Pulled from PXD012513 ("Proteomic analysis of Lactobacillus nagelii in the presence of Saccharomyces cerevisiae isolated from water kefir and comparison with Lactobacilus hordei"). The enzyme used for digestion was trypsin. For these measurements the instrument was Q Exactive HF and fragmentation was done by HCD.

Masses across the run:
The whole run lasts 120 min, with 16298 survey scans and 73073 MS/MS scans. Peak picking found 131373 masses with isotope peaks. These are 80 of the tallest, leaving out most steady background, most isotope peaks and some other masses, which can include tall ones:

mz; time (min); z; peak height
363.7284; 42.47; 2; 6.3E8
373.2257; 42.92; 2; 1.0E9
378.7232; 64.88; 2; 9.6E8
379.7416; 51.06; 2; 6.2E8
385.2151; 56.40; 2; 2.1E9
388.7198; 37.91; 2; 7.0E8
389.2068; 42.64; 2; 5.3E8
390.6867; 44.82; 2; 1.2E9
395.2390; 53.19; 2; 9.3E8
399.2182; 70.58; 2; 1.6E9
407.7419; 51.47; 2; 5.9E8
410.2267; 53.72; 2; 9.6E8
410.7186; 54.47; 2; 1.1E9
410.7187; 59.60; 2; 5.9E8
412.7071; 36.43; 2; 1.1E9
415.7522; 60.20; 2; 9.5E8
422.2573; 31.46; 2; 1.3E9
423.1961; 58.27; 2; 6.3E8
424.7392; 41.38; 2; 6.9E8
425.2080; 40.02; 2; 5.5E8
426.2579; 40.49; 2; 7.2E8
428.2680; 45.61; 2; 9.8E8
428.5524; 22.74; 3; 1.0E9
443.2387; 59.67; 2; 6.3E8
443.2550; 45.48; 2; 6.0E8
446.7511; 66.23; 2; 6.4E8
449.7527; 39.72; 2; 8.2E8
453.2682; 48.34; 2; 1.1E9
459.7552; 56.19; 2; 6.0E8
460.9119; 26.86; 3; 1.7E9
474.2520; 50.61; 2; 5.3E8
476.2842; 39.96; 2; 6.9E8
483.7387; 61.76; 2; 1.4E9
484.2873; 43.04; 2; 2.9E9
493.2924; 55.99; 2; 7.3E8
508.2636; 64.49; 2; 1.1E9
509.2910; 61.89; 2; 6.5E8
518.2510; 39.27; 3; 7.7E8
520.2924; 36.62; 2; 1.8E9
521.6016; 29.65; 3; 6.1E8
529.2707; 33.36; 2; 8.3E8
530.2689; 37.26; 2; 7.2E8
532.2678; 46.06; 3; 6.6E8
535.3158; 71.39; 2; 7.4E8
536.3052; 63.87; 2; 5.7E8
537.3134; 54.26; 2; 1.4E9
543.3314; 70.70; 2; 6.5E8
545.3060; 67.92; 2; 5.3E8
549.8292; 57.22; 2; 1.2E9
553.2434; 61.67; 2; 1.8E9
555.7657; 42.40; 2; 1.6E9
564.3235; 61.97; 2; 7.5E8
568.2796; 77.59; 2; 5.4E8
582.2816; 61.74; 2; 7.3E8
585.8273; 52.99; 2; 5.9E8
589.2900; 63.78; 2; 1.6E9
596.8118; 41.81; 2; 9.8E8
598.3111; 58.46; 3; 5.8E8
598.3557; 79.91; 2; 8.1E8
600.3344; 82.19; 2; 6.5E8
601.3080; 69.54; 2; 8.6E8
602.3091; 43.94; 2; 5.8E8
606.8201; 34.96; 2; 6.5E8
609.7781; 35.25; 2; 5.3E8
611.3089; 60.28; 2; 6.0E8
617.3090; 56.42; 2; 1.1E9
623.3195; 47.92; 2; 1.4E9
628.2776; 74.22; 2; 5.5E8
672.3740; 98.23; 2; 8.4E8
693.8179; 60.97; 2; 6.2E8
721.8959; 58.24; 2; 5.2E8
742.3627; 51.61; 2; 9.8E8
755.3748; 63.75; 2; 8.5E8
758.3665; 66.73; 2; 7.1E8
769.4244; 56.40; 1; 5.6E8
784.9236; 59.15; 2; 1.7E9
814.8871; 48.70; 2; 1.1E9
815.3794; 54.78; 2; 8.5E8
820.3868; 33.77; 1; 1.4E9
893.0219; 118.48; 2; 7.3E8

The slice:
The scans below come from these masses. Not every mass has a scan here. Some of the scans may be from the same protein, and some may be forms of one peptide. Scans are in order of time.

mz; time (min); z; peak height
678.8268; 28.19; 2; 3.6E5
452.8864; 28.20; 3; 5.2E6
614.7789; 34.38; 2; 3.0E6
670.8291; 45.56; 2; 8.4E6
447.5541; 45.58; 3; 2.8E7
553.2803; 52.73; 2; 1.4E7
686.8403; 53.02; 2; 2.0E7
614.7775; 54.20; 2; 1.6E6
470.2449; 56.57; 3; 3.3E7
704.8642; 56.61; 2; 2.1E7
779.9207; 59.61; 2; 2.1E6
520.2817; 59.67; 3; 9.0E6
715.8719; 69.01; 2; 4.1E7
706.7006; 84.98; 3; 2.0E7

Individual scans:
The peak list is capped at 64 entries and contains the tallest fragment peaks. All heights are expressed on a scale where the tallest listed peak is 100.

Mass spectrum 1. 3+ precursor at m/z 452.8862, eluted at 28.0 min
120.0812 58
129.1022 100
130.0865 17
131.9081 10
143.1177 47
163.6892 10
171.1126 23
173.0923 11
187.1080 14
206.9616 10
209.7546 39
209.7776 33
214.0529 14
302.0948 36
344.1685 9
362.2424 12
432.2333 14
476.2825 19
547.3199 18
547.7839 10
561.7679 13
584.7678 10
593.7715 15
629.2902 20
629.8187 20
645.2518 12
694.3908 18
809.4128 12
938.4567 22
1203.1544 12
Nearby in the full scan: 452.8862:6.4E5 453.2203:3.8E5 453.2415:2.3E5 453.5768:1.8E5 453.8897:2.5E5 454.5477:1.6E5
Identified fragments: y3 +SKK at 362.2424, y4 +N at 476.2825, y5 +A at 547.3199, y6 +F at 694.3908, y7 +D at 809.4128, y8 +E at 938.4567, y10 2+ +TM(ox) at 593.7715, y11 2+ +A at 629.2902, b2 +VA at 171.1126, y1-H2O at 129.1022, y1-NH3 at 130.0865, y10-H2O 2+ at 584.7678, b6-H2O at 645.2518, a2 at 143.1177, internal AT at 173.0923, F immonium at 120.0812
Proposed sequence: VATM(ox)EDFANSKK
ID confidence: high, 99%
Other possibilities: none in contention
Source protein: Phosphoglucomutase (BSQ49_03095, A0A3Q8C8Z5, Liquorilactobacillus hordei)

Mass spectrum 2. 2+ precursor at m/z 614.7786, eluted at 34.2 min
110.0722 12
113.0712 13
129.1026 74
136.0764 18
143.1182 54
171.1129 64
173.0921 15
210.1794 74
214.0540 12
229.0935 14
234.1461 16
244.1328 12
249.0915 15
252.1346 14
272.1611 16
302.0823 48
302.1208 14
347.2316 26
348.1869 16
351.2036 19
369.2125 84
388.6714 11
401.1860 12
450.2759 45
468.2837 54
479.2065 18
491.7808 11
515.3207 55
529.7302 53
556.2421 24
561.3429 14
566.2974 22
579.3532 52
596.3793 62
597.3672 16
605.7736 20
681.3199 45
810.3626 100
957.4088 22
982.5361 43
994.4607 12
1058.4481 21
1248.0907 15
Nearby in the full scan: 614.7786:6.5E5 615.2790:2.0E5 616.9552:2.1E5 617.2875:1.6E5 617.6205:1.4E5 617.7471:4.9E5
Compared with scan 1, the neutral mass is about 128.09 Da lighter. Shared peaks include scan 1's b2. Shifted by that mass: that scan's y3 to 234.1461 (y2 here), y4 to 348.1869 (y3 here), y6 to 566.2974 (y5 here), y7 to 681.3199 (y6 here), y8 to 810.3626 (y7 here).
Identified fragments: y2 +SK at 234.1461, y3 +N at 348.1869, y5 +FA at 566.2974, y6 +D at 681.3199, y7 +E at 810.3626, y8 +M(ox) at 957.4088, y8 2+ at 479.2065, y9 +T at 1058.4481, y9 2+ at 529.7302, b2 +VA at 171.1129, b3 +T at 272.1611, y1-H2O at 129.1026, y10-H2O 2+ at 556.2421, b4-H2O at 401.1860, a2 at 143.1182, precursor-H2O 2+ at 605.7736
Proposed sequence: VATM(ox)EDFANSK
ID confidence: high, 99%
Other possibilities: none in contention
Source protein: Phosphoglucomutase (BSQ49_03095, A0A3Q8C8Z5, Liquorilactobacillus hordei)

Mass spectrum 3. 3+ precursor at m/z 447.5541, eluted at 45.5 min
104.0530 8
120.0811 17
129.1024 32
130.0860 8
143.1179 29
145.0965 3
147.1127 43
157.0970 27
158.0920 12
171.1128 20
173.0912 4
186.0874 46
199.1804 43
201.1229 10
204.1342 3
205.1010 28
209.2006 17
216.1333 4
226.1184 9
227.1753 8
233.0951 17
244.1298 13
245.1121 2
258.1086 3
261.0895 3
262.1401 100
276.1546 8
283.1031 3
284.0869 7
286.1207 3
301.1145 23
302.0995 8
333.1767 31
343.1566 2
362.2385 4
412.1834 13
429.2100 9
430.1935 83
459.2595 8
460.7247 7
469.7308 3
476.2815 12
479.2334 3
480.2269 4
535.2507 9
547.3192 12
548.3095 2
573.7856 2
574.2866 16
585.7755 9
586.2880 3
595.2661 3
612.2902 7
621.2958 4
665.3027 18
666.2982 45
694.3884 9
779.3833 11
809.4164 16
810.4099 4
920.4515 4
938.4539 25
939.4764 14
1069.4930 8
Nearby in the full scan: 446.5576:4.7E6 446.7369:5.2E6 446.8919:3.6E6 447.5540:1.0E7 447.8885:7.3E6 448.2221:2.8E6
Against scan 1, the neutral mass is about 16.00 Da lighter. Shared peaks include that scan's b2, y3, y4, y5, y6, y7 and y8. Shifted by that mass, divided by the ion's charge: that scan's y10 2+ to 585.7755, y11 2+ to 621.2958.
Identified fragments: y1 +K at 147.1127, y3 +SK at 362.2385, y4 +N at 476.2815, y5 +A at 547.3192, y6 +F at 694.3884, y7 +D at 809.4164, y8 +E at 938.4539, y8 2+ at 469.7308, y9 +M at 1069.4930, y9 2+ at 535.2507, y10 2+ +T at 585.7755, y11 2+ +A at 621.2958, b2 +VA at 171.1128, y1-H2O at 129.1024, y1-NH3 at 130.0860, y4-NH3 at 459.2595, y8-H2O at 920.4515, y8-H2O 2+ at 460.7247, y11-H2O 2+ at 612.2902, a2 at 143.1179, M immonium at 104.0530, F immonium at 120.0811
Proposed sequence: VATMEDFANSKK
ID confidence: high, 99%
Other possibilities: none in contention
Source protein: Phosphoglucomutase (BSQ49_03095, A0A3Q8C8Z5, Liquorilactobacillus hordei)

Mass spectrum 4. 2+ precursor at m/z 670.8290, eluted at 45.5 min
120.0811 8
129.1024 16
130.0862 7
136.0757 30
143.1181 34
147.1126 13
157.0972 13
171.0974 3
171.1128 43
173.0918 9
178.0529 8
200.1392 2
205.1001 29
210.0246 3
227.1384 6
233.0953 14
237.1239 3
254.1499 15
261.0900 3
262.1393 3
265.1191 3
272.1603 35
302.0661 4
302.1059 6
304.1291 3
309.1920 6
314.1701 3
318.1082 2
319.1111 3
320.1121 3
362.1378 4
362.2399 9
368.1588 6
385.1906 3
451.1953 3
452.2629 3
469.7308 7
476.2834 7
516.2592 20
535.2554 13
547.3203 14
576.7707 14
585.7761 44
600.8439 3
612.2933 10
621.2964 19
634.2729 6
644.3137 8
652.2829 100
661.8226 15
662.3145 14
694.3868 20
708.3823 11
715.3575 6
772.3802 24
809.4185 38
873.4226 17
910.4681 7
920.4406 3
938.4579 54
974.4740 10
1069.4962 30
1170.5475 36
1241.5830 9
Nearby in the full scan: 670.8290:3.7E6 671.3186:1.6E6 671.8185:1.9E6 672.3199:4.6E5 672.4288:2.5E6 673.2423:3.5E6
Same neutral mass as scan 3, at another charge and at about the same time. Shared peaks include that scan's y6, y7, y8, y8 2+, y9, y9 2+, y10 2+ and y11 2+.
Identified fragments: y1 +K at 147.1126, y3 +SK at 362.2399, y4 +N at 476.2834, y5 +A at 547.3203, y6 +F at 694.3868, y7 +D at 809.4185, y8 +E at 938.4579, y8 2+ at 469.7308, y9 +M at 1069.4962, y9 2+ at 535.2554, y10 +T at 1170.5475, y10 2+ at 585.7761, y11 +A at 1241.5830, y11 2+ at 621.2964, b2 +VA at 171.1128, b3 +T at 272.1603, y1-H2O at 129.1024, y1-NH3 at 130.0862, y8-H2O at 920.4406, y10-H2O 2+ at 576.7707, y11-H2O 2+ at 612.2933, b3-H2O at 254.1499, b4-H2O at 385.1906, a2 at 143.1181, precursor-H2O 2+ at 661.8226, precursor-NH3 2+ at 662.3145, internal AT at 173.0918, internal TM-CO at 205.1001, internal TM at 233.0953, internal ME at 261.0900, internal TME at 362.1378, F immonium at 120.0811
Proposed sequence: VATMEDFANSKK
ID confidence: high, 99%
Other possibilities: none in contention
Source protein: Phosphoglucomutase (BSQ49_03095, A0A3Q8C8Z5, Liquorilactobacillus hordei)

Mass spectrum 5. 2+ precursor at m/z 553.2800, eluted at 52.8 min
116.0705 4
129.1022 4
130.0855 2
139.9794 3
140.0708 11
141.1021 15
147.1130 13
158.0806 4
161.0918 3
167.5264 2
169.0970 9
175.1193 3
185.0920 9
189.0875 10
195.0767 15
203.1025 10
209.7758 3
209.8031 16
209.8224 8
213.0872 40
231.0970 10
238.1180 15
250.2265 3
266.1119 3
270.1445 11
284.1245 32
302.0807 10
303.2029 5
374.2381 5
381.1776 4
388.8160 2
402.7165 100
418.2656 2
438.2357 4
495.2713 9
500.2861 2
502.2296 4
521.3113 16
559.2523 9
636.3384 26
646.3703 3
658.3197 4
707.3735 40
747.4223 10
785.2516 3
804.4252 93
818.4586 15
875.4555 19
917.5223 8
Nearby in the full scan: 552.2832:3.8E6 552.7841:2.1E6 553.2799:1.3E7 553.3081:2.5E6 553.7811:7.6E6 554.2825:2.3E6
Identified fragments: y1 +K at 147.1130, y3 +GV at 303.2029, y4 +A at 374.2381, y5 +F at 521.3113, y6 +D at 636.3384, y7 +A at 707.3735, y8 +P at 804.4252, y8 2+ at 402.7165, y9 +A at 875.4555, y9 2+ at 438.2357, b2 +ET at 231.0970, y1-H2O at 129.1022, y1-NH3 at 130.0855, b2-H2O at 213.0872, b3-H2O at 284.1245, b4-H2O at 381.1776, a2 at 203.1025, internal AP-CO at 141.1021, internal AP at 169.0970, internal TAP at 270.1445, internal PADFA at 502.2296, internal PADFAG at 559.2523
Proposed sequence: ETAPADFAGVK
ID confidence: high, 99%
Other possibilities: none in contention
Source protein: Phosphoglucomutase (BSQ49_03095, A0A3Q8C8Z5, Liquorilactobacillus hordei)

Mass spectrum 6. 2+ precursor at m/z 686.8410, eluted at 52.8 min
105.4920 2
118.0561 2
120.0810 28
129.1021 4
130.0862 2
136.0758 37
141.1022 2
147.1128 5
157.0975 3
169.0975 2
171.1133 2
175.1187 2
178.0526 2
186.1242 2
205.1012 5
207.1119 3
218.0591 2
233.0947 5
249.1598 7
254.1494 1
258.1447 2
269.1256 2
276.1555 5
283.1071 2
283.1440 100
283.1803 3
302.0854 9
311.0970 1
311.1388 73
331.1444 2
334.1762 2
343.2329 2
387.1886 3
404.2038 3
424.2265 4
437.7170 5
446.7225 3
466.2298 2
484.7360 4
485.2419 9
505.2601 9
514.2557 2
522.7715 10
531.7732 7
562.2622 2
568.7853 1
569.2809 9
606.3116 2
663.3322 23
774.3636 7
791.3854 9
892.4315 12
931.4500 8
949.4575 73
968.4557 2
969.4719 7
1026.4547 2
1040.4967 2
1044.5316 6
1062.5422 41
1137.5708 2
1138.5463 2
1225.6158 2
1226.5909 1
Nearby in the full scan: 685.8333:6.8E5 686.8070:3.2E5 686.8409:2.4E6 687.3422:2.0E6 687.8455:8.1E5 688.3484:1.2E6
Identified fragments: y1 +K at 147.1128, y2 +E at 276.1555, y4 +TQ at 505.2601, y5 +T at 606.3116, y6 +G at 663.3322, y7 +Q at 791.3854, y8 +T at 892.4315, y8 2+ at 446.7225, y9 +G at 949.4575, y10 +I at 1062.5422, y10 2+ at 531.7732, y11 +Y at 1225.6158, b2 +FY at 311.1388, b3 +I at 424.2265, b9 at 969.4719, b11 +QE at 1226.5909, y1-H2O at 129.1021, y1-NH3 at 130.0862, y2-H2O at 258.1447, y3-NH3 at 387.1886, y7-NH3 at 774.3636, y8-H2O 2+ at 437.7170, y9-H2O at 931.4500, y9-H2O 2+ at 466.2298, y10-H2O at 1044.5316, y10-H2O 2+ at 522.7715, a2 at 283.1440, internal IG at 171.1133, internal YIG at 334.1762, F immonium at 120.0810, Y immonium at 136.0758
Proposed sequence: FYIGTQGTTQEK
ID confidence: high, 99%
Other possibilities: none in contention
Source protein: Phosphoglucomutase (BSQ49_03095, A0A3Q8C8Z5, Liquorilactobacillus hordei)

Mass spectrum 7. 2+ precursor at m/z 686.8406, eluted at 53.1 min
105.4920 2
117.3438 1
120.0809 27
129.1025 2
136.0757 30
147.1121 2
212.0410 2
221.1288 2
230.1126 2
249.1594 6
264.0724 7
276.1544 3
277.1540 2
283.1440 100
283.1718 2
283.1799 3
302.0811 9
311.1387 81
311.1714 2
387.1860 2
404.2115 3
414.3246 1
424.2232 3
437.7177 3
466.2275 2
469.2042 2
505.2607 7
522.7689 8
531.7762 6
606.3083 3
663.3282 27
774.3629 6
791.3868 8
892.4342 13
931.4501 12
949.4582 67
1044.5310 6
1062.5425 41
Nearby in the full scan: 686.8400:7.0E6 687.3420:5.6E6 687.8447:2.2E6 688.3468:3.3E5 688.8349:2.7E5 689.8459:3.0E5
Same precursor as scan 6 and at about the same time. Recurring here: scan 6's y4, y5, y6, y7, y8, y9, y10 and y10 2+.
Identified fragments: y1 +K at 147.1121, y2 +E at 276.1544, y3 +Q at 404.2115, y4 +T at 505.2607, y5 +T at 606.3083, y6 +G at 663.3282, y7 +Q at 791.3868, y8 +T at 892.4342, y9 +G at 949.4582, y10 +I at 1062.5425, y10 2+ at 531.7762, b2 +FY at 311.1387, b3 +I at 424.2232, y1-H2O at 129.1025, y3-NH3 at 387.1860, y7-NH3 at 774.3629, y8-H2O 2+ at 437.7177, y9-H2O at 931.4501, y9-H2O 2+ at 466.2275, y10-H2O at 1044.5310, y10-H2O 2+ at 522.7689, a2 at 283.1440, internal TQ at 230.1126, internal YI-CO at 249.1594, internal YI at 277.1540, F immonium at 120.0809, Y immonium at 136.0757
Proposed sequence: FYIGTQGTTQEK
ID confidence: high, 99%
Other possibilities: none in contention
Source protein: Phosphoglucomutase (BSQ49_03095, A0A3Q8C8Z5, Liquorilactobacillus hordei)

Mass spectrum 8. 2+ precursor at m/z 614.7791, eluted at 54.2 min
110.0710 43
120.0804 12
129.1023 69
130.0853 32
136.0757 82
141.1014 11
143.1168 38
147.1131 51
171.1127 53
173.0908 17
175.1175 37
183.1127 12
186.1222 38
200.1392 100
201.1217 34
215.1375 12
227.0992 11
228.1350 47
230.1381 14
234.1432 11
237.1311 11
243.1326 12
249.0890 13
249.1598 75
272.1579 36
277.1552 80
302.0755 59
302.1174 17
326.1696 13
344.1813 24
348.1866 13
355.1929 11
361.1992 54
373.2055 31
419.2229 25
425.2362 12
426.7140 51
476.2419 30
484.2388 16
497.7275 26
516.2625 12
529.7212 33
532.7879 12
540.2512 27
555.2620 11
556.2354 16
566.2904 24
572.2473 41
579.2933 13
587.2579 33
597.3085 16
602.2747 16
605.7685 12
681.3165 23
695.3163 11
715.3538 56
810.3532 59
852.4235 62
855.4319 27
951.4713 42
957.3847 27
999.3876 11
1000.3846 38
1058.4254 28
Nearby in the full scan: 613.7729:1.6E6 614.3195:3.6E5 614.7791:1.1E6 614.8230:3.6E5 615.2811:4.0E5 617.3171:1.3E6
Same precursor as scan 2, but 20 min later. Recurring here: that scan's b3, y2, y3, y5, y6, y7, y9 and y9 2+.
Identified fragments: y1 +K at 147.1131, y2 +S at 234.1432, y3 +N at 348.1866, y4 +A at 419.2229, y5 +F at 566.2904, y6 +D at 681.3165, y7 +E at 810.3532, y8 +M(ox) at 957.3847, y9 +T at 1058.4254, y9 2+ at 529.7212, b2 +VA at 171.1127, b3 +T at 272.1579, y1-H2O at 129.1023, y1-NH3 at 130.0853, y9-CH4SO 2+ at 497.7275, y10-H2O 2+ at 556.2354, b4-CH4SO at 355.1929, b5-CH4SO at 484.2388, a2 at 143.1168, precursor-H2O 2+ at 605.7685, F immonium at 120.0804
Proposed sequence: VATM(ox)EDFANSK
ID confidence: high, 99%
Other possibilities: none in contention
Source protein: Phosphoglucomutase (BSQ49_03095, A0A3Q8C8Z5, Liquorilactobacillus hordei)

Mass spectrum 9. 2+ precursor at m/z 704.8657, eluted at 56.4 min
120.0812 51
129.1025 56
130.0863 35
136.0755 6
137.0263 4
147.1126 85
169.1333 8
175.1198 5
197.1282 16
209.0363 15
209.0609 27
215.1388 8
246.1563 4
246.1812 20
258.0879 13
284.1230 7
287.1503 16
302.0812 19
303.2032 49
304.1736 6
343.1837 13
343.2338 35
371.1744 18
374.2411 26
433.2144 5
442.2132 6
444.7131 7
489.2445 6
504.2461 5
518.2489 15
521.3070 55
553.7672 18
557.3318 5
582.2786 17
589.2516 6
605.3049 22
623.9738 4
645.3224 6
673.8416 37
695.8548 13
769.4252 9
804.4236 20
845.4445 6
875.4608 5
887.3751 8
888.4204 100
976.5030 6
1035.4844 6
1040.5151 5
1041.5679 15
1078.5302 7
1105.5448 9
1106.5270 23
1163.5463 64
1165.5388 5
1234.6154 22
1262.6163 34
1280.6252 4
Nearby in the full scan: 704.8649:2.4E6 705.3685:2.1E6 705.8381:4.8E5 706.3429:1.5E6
Against scan 5, the neutral mass is about 303.17 Da heavier. The peaks in common include that scan's y1, y3, y4, y5, y8 and y9.
Identified fragments: y1 +K at 147.1126, y2 +V at 246.1812, y3 +G at 303.2032, y4 +A at 374.2411, y5 +F at 521.3070, y8 +PAD at 804.4236, y9 +A at 875.4608, y10 +T at 976.5030, y11 +E at 1105.5448, b2 +FR at 304.1736, b3 +E at 433.2144, b5 +TA at 605.3049, b8 +PAD at 888.4204, b8 2+ at 444.7131, b9 +F at 1035.4844, b9 2+ at 518.2489, b10 +A at 1106.5270, b10 2+ at 553.7672, b11 +G at 1163.5463, b11 2+ at 582.2786, b12 +V at 1262.6163, y1-H2O at 129.1025, y1-NH3 at 130.0863, b2-NH3 at 287.1503, a10 at 1078.5302, a12 at 1234.6154, precursor-H2O 2+ at 695.8548, internal PAD at 284.1230, F immonium at 120.0812
Proposed sequence: FRETAPADFAGVK
ID confidence: high, 99%
Other possibilities: none in contention
Source protein: Phosphoglucomutase (BSQ49_03095, A0A3Q8C8Z5, Liquorilactobacillus hordei)

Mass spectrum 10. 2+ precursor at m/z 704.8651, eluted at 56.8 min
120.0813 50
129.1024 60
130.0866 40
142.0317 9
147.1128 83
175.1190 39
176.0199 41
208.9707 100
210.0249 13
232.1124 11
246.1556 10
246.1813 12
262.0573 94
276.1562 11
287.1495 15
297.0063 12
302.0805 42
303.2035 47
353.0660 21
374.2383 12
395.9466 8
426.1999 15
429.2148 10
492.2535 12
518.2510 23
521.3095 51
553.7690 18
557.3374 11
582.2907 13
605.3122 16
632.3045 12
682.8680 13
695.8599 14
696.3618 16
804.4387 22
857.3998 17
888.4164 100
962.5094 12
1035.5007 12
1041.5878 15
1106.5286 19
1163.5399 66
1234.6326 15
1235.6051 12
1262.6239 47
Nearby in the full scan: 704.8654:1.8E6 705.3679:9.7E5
Same precursor as scan 9 and at about the same time. The peaks in common include scan 9's b11, b12, y1, y2, y3, y4, y5 and y8.
Identified fragments: y1 +K at 147.1128, y2 +V at 246.1813, y3 +G at 303.2035, y4 +A at 374.2383, y5 +F at 521.3095, y8 +PAD at 804.4387, b5 at 605.3122, b8 +PAD at 888.4164, b9 +F at 1035.5007, b9 2+ at 518.2510, b10 +A at 1106.5286, b10 2+ at 553.7690, b11 +G at 1163.5399, b12 +V at 1262.6239, y1-H2O at 129.1024, y1-NH3 at 130.0866, b2-NH3 at 287.1495, a12 at 1234.6326, precursor-H2O 2+ at 695.8599, precursor-NH3 2+ at 696.3618, F immonium at 120.0813
Proposed sequence: FRETAPADFAGVK
ID confidence: high, 99%
Other possibilities: none in contention
Source protein: Phosphoglucomutase (BSQ49_03095, A0A3Q8C8Z5, Liquorilactobacillus hordei)

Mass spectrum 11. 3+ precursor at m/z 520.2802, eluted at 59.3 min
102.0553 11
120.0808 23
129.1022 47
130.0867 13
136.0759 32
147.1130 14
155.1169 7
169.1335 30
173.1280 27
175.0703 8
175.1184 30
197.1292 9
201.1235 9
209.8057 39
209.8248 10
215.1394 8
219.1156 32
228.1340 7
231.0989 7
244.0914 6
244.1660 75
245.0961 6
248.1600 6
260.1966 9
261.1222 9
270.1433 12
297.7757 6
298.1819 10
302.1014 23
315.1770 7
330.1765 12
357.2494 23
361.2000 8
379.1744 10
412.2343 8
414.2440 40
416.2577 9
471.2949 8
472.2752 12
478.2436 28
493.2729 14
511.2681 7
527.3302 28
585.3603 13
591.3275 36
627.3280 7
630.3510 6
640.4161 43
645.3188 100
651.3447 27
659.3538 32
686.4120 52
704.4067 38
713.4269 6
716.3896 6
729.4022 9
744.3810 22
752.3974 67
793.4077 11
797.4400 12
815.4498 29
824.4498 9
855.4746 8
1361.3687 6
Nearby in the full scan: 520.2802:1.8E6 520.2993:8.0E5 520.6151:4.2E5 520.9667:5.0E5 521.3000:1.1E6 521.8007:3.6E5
Identified fragments: y1 +K at 147.1130, y2 +P at 244.1660, y3 +L at 357.2494, y4 +D at 472.2752, y5 +I at 585.3603, y6 +T at 686.4120, y7 +E at 815.4498, b7 at 645.3188, b8 +V at 744.3810, y1-H2O at 129.1022, y1-NH3 at 130.0867, y7-H2O at 797.4400, b5-H2O 2+ at 228.1340, a8 at 716.3896, internal AGD at 244.0914, E immonium at 102.0553
Proposed sequence: KTTAAGDVETIDLPK
ID confidence: high, 99%
Other possibilities: none in contention
Source protein: Phosphoglucomutase (BSQ49_03095, A0A3Q8C8Z5, Liquorilactobacillus hordei)

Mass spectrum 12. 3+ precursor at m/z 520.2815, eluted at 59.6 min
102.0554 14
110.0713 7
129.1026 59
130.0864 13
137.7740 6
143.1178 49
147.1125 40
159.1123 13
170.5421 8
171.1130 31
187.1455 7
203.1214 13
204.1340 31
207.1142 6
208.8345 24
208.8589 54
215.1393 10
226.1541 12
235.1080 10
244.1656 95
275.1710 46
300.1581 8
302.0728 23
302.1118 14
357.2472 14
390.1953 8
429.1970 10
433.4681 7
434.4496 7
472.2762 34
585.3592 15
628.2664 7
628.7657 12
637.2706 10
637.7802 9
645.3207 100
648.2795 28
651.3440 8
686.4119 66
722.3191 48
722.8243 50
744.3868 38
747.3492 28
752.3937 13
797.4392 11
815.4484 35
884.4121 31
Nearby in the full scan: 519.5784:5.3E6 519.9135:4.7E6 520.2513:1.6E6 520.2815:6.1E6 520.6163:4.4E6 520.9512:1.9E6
Same precursor as scan 11 and at about the same time. The peaks in common include scan 11's b8, y1, y2, y3, y4, y5, y6 and y7.
Identified fragments: y1 +K at 147.1125, y2 +P at 244.1656, y3 +L at 357.2472, y4 +D at 472.2762, y5 +I at 585.3592, y6 +T at 686.4119, y7 +E at 815.4484, b7 at 645.3207, b8 +V at 744.3868, y1-H2O at 129.1026, y1-NH3 at 130.0864, y2-H2O at 226.1541, y7-H2O at 797.4392, E immonium at 102.0554
Proposed sequence: KTTAAGDVETIDLPK
ID confidence: high, 99%
Other possibilities: none in contention
Source protein: Phosphoglucomutase (BSQ49_03095, A0A3Q8C8Z5, Liquorilactobacillus hordei)
Probable second peptide in the scan: IGIEEMHVEEDAGK, charge 3, m/z 519.58; its peaks: b2 at 171.1130, y2 at 204.1340, y3 at 275.1710, y4 at 390.1953, y6 at 648.2795, y7 at 747.3492, y8 at 884.4121

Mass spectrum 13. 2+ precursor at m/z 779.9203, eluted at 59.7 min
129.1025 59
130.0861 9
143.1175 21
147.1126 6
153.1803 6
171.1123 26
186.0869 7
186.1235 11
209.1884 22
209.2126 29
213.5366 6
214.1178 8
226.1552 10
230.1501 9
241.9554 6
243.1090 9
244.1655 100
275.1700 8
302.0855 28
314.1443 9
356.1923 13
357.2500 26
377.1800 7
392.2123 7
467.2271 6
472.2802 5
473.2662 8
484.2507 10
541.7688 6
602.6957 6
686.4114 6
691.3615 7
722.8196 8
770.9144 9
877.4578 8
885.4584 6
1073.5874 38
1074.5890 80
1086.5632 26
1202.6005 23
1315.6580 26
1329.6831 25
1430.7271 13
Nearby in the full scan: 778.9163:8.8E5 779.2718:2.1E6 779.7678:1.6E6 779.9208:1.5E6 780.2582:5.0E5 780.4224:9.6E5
The same neutral mass as scan 12, in a different charge state and at about the same time. The peaks in common include scan 12's y1, y2, y3, y4 and y6.
Identified fragments: y1 +K at 147.1126, y2 +P at 244.1655, y3 +L at 357.2500, y4 +D at 472.2802, y6 +TI at 686.4114, y10 at 1086.5632, y13 +TAA at 1329.6831, y14 +T at 1430.7271, b2 +KT at 230.1501, b5 +TAA at 473.2662, b12 at 1202.6005, b13 +L at 1315.6580, y1-H2O at 129.1025, y1-NH3 at 130.0861, y2-H2O at 226.1552, precursor-H2O 2+ at 770.9144
Proposed sequence: KTTAAGDVETIDLPK
ID confidence: high, 99%
Other possibilities: none in contention
Source protein: Phosphoglucomutase (BSQ49_03095, A0A3Q8C8Z5, Liquorilactobacillus hordei)

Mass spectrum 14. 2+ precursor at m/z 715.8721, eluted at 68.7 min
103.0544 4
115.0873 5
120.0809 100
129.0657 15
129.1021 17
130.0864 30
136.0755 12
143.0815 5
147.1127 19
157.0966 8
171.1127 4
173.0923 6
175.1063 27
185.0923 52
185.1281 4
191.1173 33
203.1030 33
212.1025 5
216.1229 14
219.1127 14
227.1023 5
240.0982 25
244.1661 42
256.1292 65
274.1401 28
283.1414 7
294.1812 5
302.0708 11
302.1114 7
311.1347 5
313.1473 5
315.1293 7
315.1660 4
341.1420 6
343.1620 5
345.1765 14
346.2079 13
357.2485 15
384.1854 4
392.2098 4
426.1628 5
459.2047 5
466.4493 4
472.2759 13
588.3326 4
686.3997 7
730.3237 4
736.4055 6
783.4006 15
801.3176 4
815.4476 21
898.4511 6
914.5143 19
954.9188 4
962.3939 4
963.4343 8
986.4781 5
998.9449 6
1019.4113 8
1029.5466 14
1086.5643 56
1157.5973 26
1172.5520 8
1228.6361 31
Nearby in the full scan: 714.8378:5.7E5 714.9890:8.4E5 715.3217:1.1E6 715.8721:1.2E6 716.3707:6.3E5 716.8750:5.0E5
Compared with scan 11, this peptide measures about 128.09 Da lighter. Shared peaks include that scan's y1, y2, y3, y4, y6 and y7.
Identified fragments: y1 +K at 147.1127, y2 +P at 244.1661, y3 +L at 357.2485, y4 +D at 472.2759, y6 +TI at 686.3997, y7 +E at 815.4476, y8 +V at 914.5143, y9 +D at 1029.5466, y10 +G at 1086.5643, y11 +A at 1157.5973, y12 +A at 1228.6361, b2 +TT at 203.1030, b3 +A at 274.1401, b4 +A at 345.1765, y1-H2O at 129.1021, y1-NH3 at 130.0864, b2-H2O at 185.0923, b3-H2O at 256.1292, b5-H2O at 384.1854, a2 at 175.1063, internal AA-CO at 115.0873, internal AG at 129.0657, internal AA at 143.0815, internal TA at 173.0923, internal AAGD at 315.1293, internal AGDV at 343.1620, internal ETID at 459.2047
Proposed sequence: TTAAGDVETIDLPK
ID confidence: high, 99%
Other possibilities: none in contention
Source protein: Phosphoglucomutase (BSQ49_03095, A0A3Q8C8Z5, Liquorilactobacillus hordei)

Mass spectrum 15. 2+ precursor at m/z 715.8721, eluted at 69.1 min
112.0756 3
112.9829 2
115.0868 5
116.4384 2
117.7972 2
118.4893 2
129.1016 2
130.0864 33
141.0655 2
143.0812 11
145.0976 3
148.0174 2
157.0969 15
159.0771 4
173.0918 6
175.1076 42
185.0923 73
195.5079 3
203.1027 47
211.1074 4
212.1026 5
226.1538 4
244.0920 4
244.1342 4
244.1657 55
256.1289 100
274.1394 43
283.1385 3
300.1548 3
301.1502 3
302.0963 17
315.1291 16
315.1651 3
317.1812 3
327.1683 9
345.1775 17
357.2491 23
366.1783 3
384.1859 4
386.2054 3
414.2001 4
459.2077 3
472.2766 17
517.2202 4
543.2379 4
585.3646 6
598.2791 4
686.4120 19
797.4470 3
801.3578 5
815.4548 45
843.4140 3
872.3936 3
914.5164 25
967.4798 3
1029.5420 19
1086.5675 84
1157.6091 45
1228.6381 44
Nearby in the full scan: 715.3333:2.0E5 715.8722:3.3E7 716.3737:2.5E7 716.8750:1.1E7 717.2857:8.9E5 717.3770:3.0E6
Same precursor as scan 14 and at about the same time. The peaks in common include that scan's y4, y6, y7, y8, y9, y10, y11 and y12.
Identified fragments: y2 +PK at 244.1657, y3 +L at 357.2491, y4 +D at 472.2766, y5 +I at 585.3646, y6 +T at 686.4120, y7 +E at 815.4548, y8 +V at 914.5164, y9 +D at 1029.5420, y10 +G at 1086.5675, y11 +A at 1157.6091, y12 +A at 1228.6381, b2 +TT at 203.1027, b3 +A at 274.1394, b4 +A at 345.1775, b6 +GD at 517.2202, y1-H2O at 129.1016, y1-NH3 at 130.0864, y2-H2O at 226.1538, y7-H2O at 797.4470, b2-H2O at 185.0923, b3-H2O at 256.1289, b4-H2O at 327.1683, b5-H2O at 384.1859, b7-H2O at 598.2791, a2 at 175.1076, a4 at 317.1812, internal AA-CO at 115.0868, internal AA at 143.0812, internal TA-CO at 145.0976, internal TA at 173.0918, internal AGD at 244.0920, internal TAAG at 301.1502, internal AAGD at 315.1291, internal ETID at 459.2077
Proposed sequence: TTAAGDVETIDLPK
ID confidence: high, 99%
Other possibilities: none in contention
Source protein: Phosphoglucomutase (BSQ49_03095, A0A3Q8C8Z5, Liquorilactobacillus hordei)

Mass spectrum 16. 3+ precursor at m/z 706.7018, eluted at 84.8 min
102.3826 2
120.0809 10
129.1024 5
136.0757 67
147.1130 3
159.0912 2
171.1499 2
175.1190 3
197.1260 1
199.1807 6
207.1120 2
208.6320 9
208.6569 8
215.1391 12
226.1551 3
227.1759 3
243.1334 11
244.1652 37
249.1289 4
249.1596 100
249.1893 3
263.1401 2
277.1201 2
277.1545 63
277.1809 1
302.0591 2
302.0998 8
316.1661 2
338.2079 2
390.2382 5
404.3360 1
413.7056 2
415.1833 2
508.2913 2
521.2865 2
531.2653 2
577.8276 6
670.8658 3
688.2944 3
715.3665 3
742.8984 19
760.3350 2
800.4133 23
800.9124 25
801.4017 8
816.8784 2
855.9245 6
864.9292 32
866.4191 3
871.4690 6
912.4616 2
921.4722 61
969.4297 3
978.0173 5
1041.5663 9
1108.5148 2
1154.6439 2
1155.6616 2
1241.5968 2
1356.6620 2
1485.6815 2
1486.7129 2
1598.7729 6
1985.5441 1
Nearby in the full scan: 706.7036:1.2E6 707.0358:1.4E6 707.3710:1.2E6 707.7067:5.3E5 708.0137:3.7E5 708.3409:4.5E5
Identified fragments: y1 +K at 147.1130, y2 +P at 244.1652, y7 at 715.3665, y8 +R at 871.4690, y10 +AV at 1041.5663, y10 2+ at 521.2865, y11 +I at 1154.6439, y11 2+ at 577.8276, y12 2+ +W at 670.8658, y14 2+ +GS at 742.8984, y15 2+ +D at 800.4133, y16 2+ +E at 864.9292, y17 2+ +L at 921.4722, y18 2+ +L at 978.0173, b2 +YL at 277.1545, b3 +L at 390.2382, y1-H2O at 129.1024, y2-H2O at 226.1551, y16-H2O 2+ at 855.9245, y17-H2O 2+ at 912.4616, a2 at 249.1596, internal LL-CO at 199.1807, internal LE-CO at 215.1391, internal LL at 227.1759, internal LE at 243.1334, internal EDG at 302.0998, internal LEDG at 415.1833, Y immonium at 136.0757, W immonium at 159.0912, y15 2+ 13C at 800.9124
Proposed sequence: YLLEDGSWIAVRPSGTEPK
ID confidence: high, 99%
Other possibilities: none in contention
Source protein: Phosphoglucomutase (BSQ49_03095, A0A3Q8C8Z5, Liquorilactobacillus hordei)

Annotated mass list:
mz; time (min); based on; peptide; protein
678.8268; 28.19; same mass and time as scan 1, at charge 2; VATM(ox)EDFANSKK; Phosphoglucomutase (A0A3Q8C8Z5)
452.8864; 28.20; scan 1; VATM(ox)EDFANSKK; Phosphoglucomutase (A0A3Q8C8Z5)
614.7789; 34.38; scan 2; VATM(ox)EDFANSK; Phosphoglucomutase (A0A3Q8C8Z5)
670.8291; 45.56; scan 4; VATMEDFANSKK; Phosphoglucomutase (A0A3Q8C8Z5)
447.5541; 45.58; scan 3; VATMEDFANSKK; Phosphoglucomutase (A0A3Q8C8Z5)
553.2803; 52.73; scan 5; ETAPADFAGVK; Phosphoglucomutase (A0A3Q8C8Z5)
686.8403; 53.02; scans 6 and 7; FYIGTQGTTQEK; Phosphoglucomutase (A0A3Q8C8Z5)
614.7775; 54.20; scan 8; VATM(ox)EDFANSK; Phosphoglucomutase (A0A3Q8C8Z5)
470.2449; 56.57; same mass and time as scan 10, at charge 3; FRETAPADFAGVK; Phosphoglucomutase (A0A3Q8C8Z5)
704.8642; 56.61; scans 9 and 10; FRETAPADFAGVK; Phosphoglucomutase (A0A3Q8C8Z5)
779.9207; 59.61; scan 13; KTTAAGDVETIDLPK; Phosphoglucomutase (A0A3Q8C8Z5)
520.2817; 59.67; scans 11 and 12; KTTAAGDVETIDLPK; Phosphoglucomutase (A0A3Q8C8Z5)
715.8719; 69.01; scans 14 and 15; TTAAGDVETIDLPK; Phosphoglucomutase (A0A3Q8C8Z5)
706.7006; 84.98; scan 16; YLLEDGSWIAVRPSGTEPK; Phosphoglucomutase (A0A3Q8C8Z5)

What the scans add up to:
- Scans 1, 2, 3, 4, 5, 6, 7, 8, 9, 10, 11, 12, 13, 14, 15 and 16: 8 peptides of Phosphoglucomutase (BSQ49_03095, A0A3Q8C8Z5, Liquorilactobacillus hordei). These scans cover residues 481-519, 525-543 and 546-557 of its 575 residues.